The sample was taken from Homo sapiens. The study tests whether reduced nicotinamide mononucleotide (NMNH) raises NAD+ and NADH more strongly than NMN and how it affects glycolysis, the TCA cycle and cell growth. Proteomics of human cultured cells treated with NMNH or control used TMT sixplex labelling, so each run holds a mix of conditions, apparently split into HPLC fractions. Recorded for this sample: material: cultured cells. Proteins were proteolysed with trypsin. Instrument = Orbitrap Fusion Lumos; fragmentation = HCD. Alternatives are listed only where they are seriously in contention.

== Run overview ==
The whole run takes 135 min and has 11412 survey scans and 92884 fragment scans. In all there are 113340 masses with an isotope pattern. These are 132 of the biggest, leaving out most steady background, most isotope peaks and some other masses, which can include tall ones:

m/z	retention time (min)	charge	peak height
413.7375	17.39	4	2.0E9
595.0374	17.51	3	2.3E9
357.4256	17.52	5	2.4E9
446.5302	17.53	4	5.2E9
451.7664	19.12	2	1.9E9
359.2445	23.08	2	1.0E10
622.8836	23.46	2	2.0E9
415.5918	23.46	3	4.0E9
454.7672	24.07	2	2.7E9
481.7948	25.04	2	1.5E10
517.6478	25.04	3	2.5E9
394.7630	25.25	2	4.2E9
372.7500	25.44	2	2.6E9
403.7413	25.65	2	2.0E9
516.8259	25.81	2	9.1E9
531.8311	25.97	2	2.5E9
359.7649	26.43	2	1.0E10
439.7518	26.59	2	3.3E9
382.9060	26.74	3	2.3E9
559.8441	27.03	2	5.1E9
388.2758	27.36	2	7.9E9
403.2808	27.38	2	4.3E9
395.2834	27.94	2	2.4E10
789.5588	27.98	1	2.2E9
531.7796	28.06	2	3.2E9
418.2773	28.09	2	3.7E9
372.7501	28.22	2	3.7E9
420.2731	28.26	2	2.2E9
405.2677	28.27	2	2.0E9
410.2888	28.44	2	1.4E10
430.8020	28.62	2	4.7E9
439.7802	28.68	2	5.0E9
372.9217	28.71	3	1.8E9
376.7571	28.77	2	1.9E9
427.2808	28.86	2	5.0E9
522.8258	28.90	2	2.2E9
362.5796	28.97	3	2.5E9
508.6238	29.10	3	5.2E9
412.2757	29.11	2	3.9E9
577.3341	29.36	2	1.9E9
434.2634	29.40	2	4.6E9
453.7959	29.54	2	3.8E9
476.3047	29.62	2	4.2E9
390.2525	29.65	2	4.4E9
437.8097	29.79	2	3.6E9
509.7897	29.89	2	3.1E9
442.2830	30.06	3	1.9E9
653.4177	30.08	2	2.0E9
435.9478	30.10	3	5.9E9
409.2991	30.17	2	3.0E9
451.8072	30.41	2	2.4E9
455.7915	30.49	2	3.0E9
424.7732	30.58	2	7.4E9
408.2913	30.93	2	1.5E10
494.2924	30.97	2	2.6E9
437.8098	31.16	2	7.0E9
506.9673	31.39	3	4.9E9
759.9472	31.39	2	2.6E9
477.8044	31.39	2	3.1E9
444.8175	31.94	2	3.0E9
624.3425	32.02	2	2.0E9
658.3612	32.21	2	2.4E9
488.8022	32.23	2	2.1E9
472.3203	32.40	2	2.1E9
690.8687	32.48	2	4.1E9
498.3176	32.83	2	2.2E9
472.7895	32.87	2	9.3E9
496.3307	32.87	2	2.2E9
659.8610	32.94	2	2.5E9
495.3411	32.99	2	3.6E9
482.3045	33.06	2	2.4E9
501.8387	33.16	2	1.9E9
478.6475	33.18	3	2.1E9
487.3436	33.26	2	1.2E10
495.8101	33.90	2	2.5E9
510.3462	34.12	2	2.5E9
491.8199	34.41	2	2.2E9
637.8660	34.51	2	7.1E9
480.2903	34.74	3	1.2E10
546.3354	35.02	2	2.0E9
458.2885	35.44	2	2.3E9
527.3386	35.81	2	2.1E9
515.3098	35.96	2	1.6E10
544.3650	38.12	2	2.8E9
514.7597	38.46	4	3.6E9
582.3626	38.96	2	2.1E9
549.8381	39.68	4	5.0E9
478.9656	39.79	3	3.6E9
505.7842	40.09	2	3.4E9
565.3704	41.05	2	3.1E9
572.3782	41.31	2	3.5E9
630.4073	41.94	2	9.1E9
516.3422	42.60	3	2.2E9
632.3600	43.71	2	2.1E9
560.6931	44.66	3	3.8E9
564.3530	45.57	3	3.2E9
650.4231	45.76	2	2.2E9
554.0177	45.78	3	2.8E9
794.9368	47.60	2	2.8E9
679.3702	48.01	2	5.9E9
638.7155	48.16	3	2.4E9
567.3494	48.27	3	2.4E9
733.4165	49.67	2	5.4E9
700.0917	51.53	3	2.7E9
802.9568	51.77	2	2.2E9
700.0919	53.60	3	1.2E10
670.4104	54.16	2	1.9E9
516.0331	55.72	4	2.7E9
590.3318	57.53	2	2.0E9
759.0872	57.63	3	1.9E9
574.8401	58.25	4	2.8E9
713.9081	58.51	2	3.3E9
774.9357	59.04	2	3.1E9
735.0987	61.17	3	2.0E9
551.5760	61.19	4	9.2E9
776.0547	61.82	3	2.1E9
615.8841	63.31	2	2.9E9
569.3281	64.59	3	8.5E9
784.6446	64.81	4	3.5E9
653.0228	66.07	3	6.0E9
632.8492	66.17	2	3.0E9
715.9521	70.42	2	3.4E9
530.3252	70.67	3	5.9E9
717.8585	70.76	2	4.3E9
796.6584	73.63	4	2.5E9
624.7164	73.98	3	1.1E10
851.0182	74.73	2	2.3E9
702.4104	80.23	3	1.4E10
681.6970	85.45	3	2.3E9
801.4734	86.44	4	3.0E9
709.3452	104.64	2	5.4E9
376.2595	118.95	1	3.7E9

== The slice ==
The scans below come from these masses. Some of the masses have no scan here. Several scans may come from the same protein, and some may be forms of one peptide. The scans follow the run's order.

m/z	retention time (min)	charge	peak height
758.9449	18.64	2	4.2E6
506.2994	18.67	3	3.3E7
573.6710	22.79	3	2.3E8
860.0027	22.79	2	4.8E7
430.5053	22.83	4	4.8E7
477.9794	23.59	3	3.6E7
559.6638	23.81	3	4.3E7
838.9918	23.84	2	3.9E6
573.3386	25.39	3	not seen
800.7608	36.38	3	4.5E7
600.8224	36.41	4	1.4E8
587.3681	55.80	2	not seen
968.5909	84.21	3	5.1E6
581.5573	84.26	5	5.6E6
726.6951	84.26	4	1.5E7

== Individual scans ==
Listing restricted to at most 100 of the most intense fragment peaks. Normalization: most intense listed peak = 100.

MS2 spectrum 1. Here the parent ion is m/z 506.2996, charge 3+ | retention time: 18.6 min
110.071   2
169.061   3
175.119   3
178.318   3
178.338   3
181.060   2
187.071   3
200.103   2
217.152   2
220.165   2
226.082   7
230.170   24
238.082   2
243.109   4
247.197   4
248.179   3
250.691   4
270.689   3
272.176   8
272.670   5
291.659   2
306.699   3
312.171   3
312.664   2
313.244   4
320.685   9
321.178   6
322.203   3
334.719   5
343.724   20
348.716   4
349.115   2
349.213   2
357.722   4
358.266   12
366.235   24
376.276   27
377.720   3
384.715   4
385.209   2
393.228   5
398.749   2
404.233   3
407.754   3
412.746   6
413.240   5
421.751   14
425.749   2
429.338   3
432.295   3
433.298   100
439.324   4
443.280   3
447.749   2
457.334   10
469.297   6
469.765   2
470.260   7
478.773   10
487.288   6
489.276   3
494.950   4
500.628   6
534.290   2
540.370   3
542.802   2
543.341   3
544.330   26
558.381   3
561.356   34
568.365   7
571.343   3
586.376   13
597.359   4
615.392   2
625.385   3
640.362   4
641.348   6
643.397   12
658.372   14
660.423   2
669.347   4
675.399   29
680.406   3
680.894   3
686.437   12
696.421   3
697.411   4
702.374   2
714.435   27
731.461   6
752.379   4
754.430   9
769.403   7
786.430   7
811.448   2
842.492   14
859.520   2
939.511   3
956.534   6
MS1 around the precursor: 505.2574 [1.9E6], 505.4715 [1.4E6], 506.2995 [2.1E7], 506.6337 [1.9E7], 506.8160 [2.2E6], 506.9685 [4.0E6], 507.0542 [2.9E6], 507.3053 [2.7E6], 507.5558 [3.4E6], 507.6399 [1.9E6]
Candidate: (tmt)-KVEGAQNQGK(tmt) 60% or K(tmt)VEGAQNQGK(tmt) 35%
Same sequence; the site is what is uncertain.
From: Ribosome-binding protein 1 (RRBP1, Q9P2E9)
Annotation (best match):
- 433.298: y2
- 561.356: y3
- 675.399: y4
- 714.435: b5
- 376.276: y1
- 544.330: y3-NH3
- 230.170: cleaved tag
- 842.492: b6
- 421.751: b6++
- 658.372: y4-NH3
- 586.376: b3
- 358.266: b1
- 643.397: b4
- 686.437: a5
- 478.773: b7++
- 457.334: b2
- 786.430: y5-NH3
- 568.365: b3-H2O
- 470.260: b7-NH3++
- 500.628: prec-NH3+++
- 956.534: b7
- 412.746: b6-H2O++
- 272.670: y3-NH3++
- 413.240: b6-NH3++
- 357.722: b5++
- 697.411: b5-NH3
- 439.324: b2-H2O
- 348.716: b5-H2O++
- 243.109: int QN
- 187.071: int EG
- 169.061: int EG-H2O
- 322.203: b4++
- 939.511: b7-NH3
- 558.381: a3
- 625.385: b4-H2O
- 696.421: b5-H2O
- 429.338: a2
- 220.165: b2-H2O++
- 469.765: b7-H2O++
- 542.802: b8++
- 217.152: y2++
- 534.290: b8-NH3++
- 200.103: int AQ

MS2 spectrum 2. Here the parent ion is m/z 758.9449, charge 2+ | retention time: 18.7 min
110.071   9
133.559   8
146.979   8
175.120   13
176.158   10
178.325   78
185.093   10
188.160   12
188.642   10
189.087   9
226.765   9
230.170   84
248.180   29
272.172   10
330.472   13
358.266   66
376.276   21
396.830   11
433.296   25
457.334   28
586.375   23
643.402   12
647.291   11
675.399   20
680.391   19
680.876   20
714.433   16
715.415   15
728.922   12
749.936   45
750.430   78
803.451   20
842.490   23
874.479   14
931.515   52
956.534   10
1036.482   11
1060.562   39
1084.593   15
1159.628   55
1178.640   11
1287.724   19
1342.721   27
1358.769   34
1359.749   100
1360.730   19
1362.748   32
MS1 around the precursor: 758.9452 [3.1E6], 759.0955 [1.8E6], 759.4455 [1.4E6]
Candidate: K(tmt)VEGAQNQGK(tmt) 90% or (tmt)-KVEGAQNQGK(tmt) 10%
Same sequence; the site is what is uncertain.
From: Ribosome-binding protein 1 (RRBP1, Q9P2E9)
Annotation (best match):
- 230.170: cleaved tag
- 750.430: prec-NH3++
- 358.266: y1-H2O
- 1159.628: y9
- 931.515: y7
- 749.936: prec-H2O++
- 1060.562: y8
- 457.334: b2
- 433.296: y2
- 586.375: b3
- 842.490: b6
- 376.276: y1
- 675.399: y4
- 803.451: y5
- 714.433: b5
- 1084.593: b8
- 643.402: b4
- 956.534: b7

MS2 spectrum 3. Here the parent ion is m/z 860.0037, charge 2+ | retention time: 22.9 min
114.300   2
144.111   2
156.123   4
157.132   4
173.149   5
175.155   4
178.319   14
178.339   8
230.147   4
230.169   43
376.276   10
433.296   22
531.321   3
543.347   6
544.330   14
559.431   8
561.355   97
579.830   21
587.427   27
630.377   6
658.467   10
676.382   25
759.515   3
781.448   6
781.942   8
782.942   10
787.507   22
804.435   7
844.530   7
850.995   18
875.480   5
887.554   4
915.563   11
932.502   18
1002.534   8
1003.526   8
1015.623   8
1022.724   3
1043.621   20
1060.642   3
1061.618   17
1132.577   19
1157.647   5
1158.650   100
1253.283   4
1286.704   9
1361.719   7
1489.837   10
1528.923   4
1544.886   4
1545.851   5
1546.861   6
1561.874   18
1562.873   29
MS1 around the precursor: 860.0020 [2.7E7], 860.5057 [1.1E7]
Candidate: (tmt)-K(tmt)AEGAQN(deam)QGK(tmt) 99%
From: Ribosome-binding protein 1 (RRBP1, Q9P2E9)
Annotation:
- 1158.650: b7
- 561.355: y3
- 230.169: cleaved tag
- 587.427: b1
- 676.382: y4
- 787.507: b3
- 433.296: y2
- 579.830: b7++
- 1043.621: b6
- 1132.577: y9
- 932.502: y7
- 850.995: prec-H2O++
- 544.330: y3-NH3
- 915.563: b5
- 376.276: y1
- 658.467: b2
- 1286.704: b8
- 1015.623: a6
- 559.431: a1
- 804.435: y5
- 844.530: b4
- 543.347: y3-H2O
- 875.480: y6
- 759.515: a3

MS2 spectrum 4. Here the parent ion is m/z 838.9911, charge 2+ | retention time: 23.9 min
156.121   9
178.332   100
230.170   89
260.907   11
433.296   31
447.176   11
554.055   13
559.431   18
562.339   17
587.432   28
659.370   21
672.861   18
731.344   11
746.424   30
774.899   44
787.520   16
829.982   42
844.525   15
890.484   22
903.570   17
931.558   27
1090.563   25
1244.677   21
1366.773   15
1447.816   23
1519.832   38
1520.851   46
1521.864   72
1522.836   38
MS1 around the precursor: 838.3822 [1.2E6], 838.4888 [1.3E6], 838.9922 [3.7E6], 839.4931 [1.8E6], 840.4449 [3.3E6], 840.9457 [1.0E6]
Candidate: (tmt)-K(tmt)AEGSPSEGK(tmt) 99%
From: Ribosome-binding protein 1 (RRBP1, Q9P2E9)
Annotation:
- 230.170: cleaved tag
- 829.982: prec-H2O++
- 433.296: y2
- 746.424: y5
- 587.432: b1
- 931.558: b5
- 1090.563: y9
- 890.484: y7
- 1244.677: b8
- 559.431: a1
- 562.339: y3
- 903.570: a5
- 787.520: b3
- 844.525: b4

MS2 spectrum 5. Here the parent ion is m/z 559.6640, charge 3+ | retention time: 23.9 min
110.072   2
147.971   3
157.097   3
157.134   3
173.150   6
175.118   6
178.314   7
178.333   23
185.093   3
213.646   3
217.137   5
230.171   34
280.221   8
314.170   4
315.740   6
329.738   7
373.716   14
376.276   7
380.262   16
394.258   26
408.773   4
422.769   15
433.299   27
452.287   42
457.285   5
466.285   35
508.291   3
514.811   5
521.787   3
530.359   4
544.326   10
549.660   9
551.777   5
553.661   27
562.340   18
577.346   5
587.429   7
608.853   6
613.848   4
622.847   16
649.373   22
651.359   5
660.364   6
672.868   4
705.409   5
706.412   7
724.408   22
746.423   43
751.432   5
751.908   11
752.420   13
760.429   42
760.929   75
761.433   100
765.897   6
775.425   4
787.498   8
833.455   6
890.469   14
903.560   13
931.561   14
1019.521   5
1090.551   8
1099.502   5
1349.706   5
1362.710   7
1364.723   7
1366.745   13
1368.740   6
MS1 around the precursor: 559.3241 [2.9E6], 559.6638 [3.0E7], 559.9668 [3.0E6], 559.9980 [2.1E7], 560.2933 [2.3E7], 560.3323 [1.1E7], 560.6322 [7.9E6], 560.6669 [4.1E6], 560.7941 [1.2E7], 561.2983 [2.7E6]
Same neutral mass as scan 4, at another charge and at about the same time. Recurring here: that scan's b1, b5, y2, y3, y5, y7 and y9.
Candidate: (tmt)-K(tmt)AEGSPSEGK(tmt) 99%
From: Ribosome-binding protein 1 (RRBP1, Q9P2E9)
Annotation:
- 746.423: y5
- 466.285: b5++
- 230.171: cleaved tag
- 433.299: y2
- 553.661: prec-H2O+++
- 394.258: b3++
- 649.373: y4
- 562.340: y3
- 622.847: b8++
- 422.769: b4++
- 931.561: b5
- 890.469: y7
- 373.716: y5++
- 544.326: y3-H2O
- 1090.551: y9
- 376.276: y1
- 587.429: b1
- 329.738: b2++
- 833.455: y6
- 514.811: b6++
- 1019.521: y8
- 651.359: b9++
- 613.848: b8-H2O++

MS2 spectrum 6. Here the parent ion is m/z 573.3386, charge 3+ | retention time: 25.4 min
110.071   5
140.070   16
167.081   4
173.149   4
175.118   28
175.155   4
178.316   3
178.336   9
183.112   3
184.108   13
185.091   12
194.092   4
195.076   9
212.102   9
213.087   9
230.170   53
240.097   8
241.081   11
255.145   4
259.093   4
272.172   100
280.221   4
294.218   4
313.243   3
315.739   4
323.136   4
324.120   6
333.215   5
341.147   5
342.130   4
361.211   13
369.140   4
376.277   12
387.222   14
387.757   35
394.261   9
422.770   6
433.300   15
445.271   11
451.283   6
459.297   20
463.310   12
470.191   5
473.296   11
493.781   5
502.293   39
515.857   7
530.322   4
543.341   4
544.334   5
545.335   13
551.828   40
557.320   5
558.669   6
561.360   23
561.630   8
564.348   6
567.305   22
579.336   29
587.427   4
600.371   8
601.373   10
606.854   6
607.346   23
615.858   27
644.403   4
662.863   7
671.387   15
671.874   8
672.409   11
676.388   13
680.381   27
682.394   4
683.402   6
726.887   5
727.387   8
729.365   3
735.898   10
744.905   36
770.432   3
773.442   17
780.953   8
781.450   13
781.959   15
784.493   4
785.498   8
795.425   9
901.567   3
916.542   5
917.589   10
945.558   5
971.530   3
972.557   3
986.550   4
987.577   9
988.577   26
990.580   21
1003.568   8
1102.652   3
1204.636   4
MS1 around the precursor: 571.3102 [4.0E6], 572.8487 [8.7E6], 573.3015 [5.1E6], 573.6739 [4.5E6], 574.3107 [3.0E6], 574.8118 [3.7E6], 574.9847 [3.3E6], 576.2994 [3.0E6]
Candidate: (tmt)-K(tmt)AEGTPN(deam)QGK(tmt) 99%
From: Ribosome-binding protein 1 (RRBP1, Q9P2E9)
Annotation:
- 230.170: cleaved tag
- 579.336: b7++
- 561.360: y3
- 773.442: y5
- 433.300: y2
- 387.222: y5++
- 676.388: y4
- 376.277: y1
- 473.296: b5++
- 394.261: b3++
- 671.874: b9++
- 662.863: b9-H2O++
- 422.770: b4++
- 544.334: y3-NH3
- 587.427: b1
- 294.218: b1++

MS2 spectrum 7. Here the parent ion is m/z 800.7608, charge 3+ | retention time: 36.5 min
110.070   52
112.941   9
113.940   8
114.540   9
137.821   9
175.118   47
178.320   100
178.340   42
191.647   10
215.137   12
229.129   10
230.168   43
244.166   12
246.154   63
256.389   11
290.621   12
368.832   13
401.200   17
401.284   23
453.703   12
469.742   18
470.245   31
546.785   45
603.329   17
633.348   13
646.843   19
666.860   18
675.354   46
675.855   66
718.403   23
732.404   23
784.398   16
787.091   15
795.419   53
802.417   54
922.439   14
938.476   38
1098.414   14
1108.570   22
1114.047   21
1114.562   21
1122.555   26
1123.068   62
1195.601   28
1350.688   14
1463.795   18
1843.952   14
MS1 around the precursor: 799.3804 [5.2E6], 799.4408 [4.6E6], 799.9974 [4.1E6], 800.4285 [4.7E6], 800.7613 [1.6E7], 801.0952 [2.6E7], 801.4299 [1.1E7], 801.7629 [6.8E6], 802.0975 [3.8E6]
Candidate: (tmt)-SK(tmt)C(cam)EELSGLHGQLQEAR 90%
From: Ribosome-binding protein 1 (RRBP1, Q9P2E9)
Annotation:
- 675.855: b8++ isotope
- 246.154: y2
- 110.070: H immonium
- 175.118: y1
- 675.354: b8++
- 546.785: b5++
- 230.168: cleaved tag
- 938.476: y8
- 1195.601: y11
- 1108.570: y10
- 646.843: b7++
- 469.742: y8++
- 603.329: b6++
- 784.398: y7-NH3
- 229.129: y2-NH3

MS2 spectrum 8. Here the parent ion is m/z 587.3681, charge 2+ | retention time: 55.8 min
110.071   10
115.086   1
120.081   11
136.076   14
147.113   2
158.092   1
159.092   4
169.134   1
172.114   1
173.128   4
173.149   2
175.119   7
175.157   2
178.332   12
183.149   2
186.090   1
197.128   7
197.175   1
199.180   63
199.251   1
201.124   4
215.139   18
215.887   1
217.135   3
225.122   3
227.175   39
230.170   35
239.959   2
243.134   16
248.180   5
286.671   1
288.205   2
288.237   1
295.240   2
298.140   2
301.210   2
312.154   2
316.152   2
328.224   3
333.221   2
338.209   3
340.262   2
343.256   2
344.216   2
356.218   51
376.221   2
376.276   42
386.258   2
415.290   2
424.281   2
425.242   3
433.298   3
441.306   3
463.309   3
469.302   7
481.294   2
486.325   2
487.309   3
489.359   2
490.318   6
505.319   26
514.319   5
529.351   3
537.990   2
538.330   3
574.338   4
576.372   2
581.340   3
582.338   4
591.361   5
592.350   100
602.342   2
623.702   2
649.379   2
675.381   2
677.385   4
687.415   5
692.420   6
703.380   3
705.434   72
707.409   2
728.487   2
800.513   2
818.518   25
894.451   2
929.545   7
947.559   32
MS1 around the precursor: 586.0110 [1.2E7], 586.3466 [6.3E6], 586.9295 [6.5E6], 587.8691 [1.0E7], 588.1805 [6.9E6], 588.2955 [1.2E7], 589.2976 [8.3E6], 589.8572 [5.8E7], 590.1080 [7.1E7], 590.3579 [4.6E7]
Candidate: LIEILSEK(tmt) 99%
From: Ribosome-binding protein 1 (RRBP1, Q9P2E9)
Annotation:
- 592.350: y3
- 705.434: y4
- 199.180: a2
- 356.218: b3
- 376.276: y1
- 227.175: b2
- 230.170: cleaved tag
- 947.559: y6
- 505.319: y2
- 818.518: y5
- 215.139: int IE-CO
- 243.134: int IE
- 469.302: b4
- 929.545: y6-H2O
- 201.124: int LS
- 574.338: y3-H2O
- 173.128: int LS-CO
- 487.309: y2-H2O
- 338.209: b3-H2O
- 441.306: a4
- 328.224: a3
- 225.122: int IE-H2O
- 800.513: y5-H2O
- 344.216: y4-H2O++

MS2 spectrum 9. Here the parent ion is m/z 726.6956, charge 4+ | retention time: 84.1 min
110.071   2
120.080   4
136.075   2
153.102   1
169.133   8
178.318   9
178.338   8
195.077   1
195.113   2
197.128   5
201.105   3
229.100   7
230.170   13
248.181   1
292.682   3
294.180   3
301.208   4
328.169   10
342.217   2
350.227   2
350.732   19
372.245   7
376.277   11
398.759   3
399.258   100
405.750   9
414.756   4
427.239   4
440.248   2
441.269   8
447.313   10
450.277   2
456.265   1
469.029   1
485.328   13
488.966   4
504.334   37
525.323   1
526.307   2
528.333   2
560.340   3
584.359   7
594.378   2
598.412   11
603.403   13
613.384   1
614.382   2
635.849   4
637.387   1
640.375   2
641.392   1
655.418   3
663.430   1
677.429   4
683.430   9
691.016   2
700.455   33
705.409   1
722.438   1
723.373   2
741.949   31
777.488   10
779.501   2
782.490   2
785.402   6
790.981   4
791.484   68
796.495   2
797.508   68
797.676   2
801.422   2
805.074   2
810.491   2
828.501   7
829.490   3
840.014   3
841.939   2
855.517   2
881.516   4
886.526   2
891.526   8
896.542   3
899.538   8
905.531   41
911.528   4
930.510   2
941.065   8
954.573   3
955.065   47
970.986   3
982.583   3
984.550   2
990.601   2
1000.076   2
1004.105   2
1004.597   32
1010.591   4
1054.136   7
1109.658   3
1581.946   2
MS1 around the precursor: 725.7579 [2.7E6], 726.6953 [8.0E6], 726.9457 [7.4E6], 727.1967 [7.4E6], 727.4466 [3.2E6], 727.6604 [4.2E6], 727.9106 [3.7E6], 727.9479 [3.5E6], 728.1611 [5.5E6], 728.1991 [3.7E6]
Candidate: (tmt)-AAILETAPK(tmt)EVPMVVVPPVGAK(tmt) 99%
From: Ribosome-binding protein 1 (RRBP1, Q9P2E9)
Annotation:
- 399.258: y6++
- 797.508: y6
- 791.484: b11++
- 955.065: b14++
- 905.531: b13++
- 504.334: y3
- 700.455: y5
- 1004.597: b15++
- 741.949: b10++
- 350.732: y5++
- 485.328: b3
- 603.403: y4
- 230.170: cleaved tag
- 598.412: b4
- 376.277: y1
- 328.169: int VPM
- 447.313: y2
- 683.430: y5-NH3
- 169.133: int VP-CO
- 899.538: b7
- 372.245: b2
- 584.359: int PK(tmt)E
- 229.100: int PM
- 828.501: b6
- 1054.136: b16++
- 197.128: int VP
- 427.239: int VPMV
- 677.429: b9++
- 301.208: b1
- 911.528: int PK(tmt)EVPM
- 840.014: b12++
- 294.180: int VPP
- 201.105: int PM-CO
- 342.217: y5-NH3++
- 810.491: b6-H2O
- 526.307: int PMVVV
- 195.113: int PP
- 613.384: y10++
- 722.438: prec-NH3++++

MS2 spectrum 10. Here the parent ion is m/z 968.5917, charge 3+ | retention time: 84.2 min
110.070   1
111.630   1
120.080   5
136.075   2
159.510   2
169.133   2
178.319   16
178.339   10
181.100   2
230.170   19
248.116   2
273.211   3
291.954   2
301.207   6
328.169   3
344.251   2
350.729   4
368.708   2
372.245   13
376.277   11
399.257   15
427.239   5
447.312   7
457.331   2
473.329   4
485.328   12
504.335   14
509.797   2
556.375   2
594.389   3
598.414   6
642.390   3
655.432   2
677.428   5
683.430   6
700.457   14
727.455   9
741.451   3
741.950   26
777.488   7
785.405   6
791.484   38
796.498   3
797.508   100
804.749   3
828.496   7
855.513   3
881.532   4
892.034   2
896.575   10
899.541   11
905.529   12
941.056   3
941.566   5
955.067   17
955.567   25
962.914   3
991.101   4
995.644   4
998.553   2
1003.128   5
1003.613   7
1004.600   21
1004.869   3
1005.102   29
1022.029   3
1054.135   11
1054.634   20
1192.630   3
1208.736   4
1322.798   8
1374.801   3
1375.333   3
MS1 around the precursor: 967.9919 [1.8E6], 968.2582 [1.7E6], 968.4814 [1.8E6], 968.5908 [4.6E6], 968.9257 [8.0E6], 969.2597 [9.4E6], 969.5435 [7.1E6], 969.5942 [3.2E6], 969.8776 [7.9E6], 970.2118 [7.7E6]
The same neutral mass as scan 9, in a different charge state and at about the same time. Shared peaks include that scan's b16++, y1, y2, y3, y5, y5++, y6 and y6++.
Candidate: (tmt)-AAILETAPK(tmt)EVPMVVVPPVGAK(tmt) 99%
From: Ribosome-binding protein 1 (RRBP1, Q9P2E9)
Annotation:
- 797.508: y6
- 791.484: b11++
- 1005.102: b15++ isotope
- 741.950: b10++
- 955.567: b14++ isotope
- 1004.600: b15++
- 1054.634: b16++ isotope
- 230.170: cleaved tag
- 955.067: b14++
- 399.257: y6++
- 700.457: y5
- 504.335: y3
- 372.245: b2
- 905.529: b13++
- 485.328: b3
- 899.541: b7
- 376.277: y1
- 1054.135: b16++
- 896.575: y7
- 727.455: b5
- 1322.798: y11
- 447.312: y2
- 828.496: b6
- 301.207: b1
- 598.414: b4
- 683.430: y5-NH3
- 427.239: int VPMV
- 677.428: b9++
- 1003.128: y15++
- 995.644: y8
- 350.729: y5++
- 881.532: b7-H2O
- 1208.736: y10-NH3
- 328.169: int VPM
- 962.914: prec-NH3+++
- 273.211: a1
- 457.331: a3
- 344.251: a2

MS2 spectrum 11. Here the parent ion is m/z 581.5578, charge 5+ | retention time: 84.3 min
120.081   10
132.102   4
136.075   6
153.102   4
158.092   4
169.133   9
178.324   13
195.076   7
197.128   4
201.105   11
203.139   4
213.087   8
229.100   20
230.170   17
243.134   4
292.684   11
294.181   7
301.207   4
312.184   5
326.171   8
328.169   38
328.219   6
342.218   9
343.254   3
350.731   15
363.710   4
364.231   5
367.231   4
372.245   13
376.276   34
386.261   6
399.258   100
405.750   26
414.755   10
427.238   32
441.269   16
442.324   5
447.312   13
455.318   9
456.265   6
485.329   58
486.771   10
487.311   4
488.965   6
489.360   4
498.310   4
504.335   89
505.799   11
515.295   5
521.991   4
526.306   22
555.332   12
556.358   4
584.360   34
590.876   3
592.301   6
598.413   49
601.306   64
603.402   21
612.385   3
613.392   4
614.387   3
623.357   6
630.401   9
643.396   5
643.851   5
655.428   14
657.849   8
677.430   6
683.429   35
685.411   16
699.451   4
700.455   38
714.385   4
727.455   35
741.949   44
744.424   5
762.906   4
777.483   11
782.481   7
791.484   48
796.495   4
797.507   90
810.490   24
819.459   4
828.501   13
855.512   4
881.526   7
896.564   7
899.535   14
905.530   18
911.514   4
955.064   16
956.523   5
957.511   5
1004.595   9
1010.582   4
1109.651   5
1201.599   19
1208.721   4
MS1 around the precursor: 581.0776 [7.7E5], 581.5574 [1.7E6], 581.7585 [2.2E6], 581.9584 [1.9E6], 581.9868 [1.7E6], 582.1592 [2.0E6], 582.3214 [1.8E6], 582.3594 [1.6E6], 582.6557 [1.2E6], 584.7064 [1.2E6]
Same neutral mass as scan 10, in a different charge state and at about the same time. Recurring here: scan 10's b15++, y1, y2, y3, y5, y5++, y6 and y6++.
Candidate: (tmt)-AAILETAPK(tmt)EVPMVVVPPVGAK(tmt) 99%
From: Ribosome-binding protein 1 (RRBP1, Q9P2E9)
Annotation:
- 399.258: y6++
- 797.507: y6
- 504.335: y3
- 485.329: b3
- 598.413: b4
- 791.484: b11++
- 741.949: b10++
- 328.169: int VPM
- 700.455: y5
- 683.429: y5-NH3
- 727.455: b5
- 376.276: y1
- 584.360: int PK(tmt)E
- 427.238: int VPMV
- 810.490: b6-H2O
- 526.306: int PMVVV
- 603.402: y4
- 229.100: int PM
- 905.530: b13++
- 230.170: cleaved tag
- 955.064: b14++
- 350.731: y5++
- 899.535: b7
- 828.501: b6
- 372.245: b2
- 447.312: y2
- 201.105: int PM-CO
- 342.218: y5-NH3++
- 455.318: int PK(tmt)
- 1004.595: b15++
- 169.133: int VP-CO
- 326.171: int EVP
- 782.481: b11-H2O++
- 881.526: b7-H2O
- 294.181: int VPP
- 677.430: b9++
- 623.357: int PMVVVP
- 1208.721: y10-NH3
- 243.134: int LE
- 197.128: int VP
- 301.207: b1
- 487.311: y3-NH3

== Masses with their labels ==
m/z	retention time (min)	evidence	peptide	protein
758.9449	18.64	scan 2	K(tmt)VEGAQNQGK(tmt) (site uncertain)	RRBP1
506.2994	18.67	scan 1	(tmt)-KVEGAQNQGK(tmt) (site uncertain)	RRBP1
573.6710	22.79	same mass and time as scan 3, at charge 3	(tmt)-K(tmt)AEGAQN(deam)QGK(tmt)	RRBP1
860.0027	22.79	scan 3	(tmt)-K(tmt)AEGAQN(deam)QGK(tmt)	RRBP1
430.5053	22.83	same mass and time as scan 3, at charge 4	(tmt)-K(tmt)AEGAQN(deam)QGK(tmt)	RRBP1
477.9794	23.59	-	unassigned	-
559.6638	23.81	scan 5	(tmt)-K(tmt)AEGSPSEGK(tmt)	RRBP1
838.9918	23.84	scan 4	(tmt)-K(tmt)AEGSPSEGK(tmt)	RRBP1
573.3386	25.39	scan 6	(tmt)-K(tmt)AEGTPN(deam)QGK(tmt)	RRBP1
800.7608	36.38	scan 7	(tmt)-SK(tmt)C(cam)EELSGLHGQLQEAR	RRBP1
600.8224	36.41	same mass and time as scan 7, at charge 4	(tmt)-SK(tmt)C(cam)EELSGLHGQLQEAR	RRBP1
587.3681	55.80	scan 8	LIEILSEK(tmt)	RRBP1
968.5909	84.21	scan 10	(tmt)-AAILETAPK(tmt)EVPMVVVPPVGAK(tmt)	RRBP1
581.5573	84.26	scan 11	(tmt)-AAILETAPK(tmt)EVPMVVVPPVGAK(tmt)	RRBP1
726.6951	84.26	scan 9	(tmt)-AAILETAPK(tmt)EVPMVVVPPVGAK(tmt)	RRBP1

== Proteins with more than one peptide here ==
- Scans 1, 2, 3, 4, 5, 6, 7, 8, 9, 10 and 11: 7 peptides of Ribosome-binding protein 1 (RRBP1, Q9P2E9). These scans cover residues 167-188, 221-230, 261-270, 301-310, 569-578, 670-677 and 931-947 of its 1410 residues.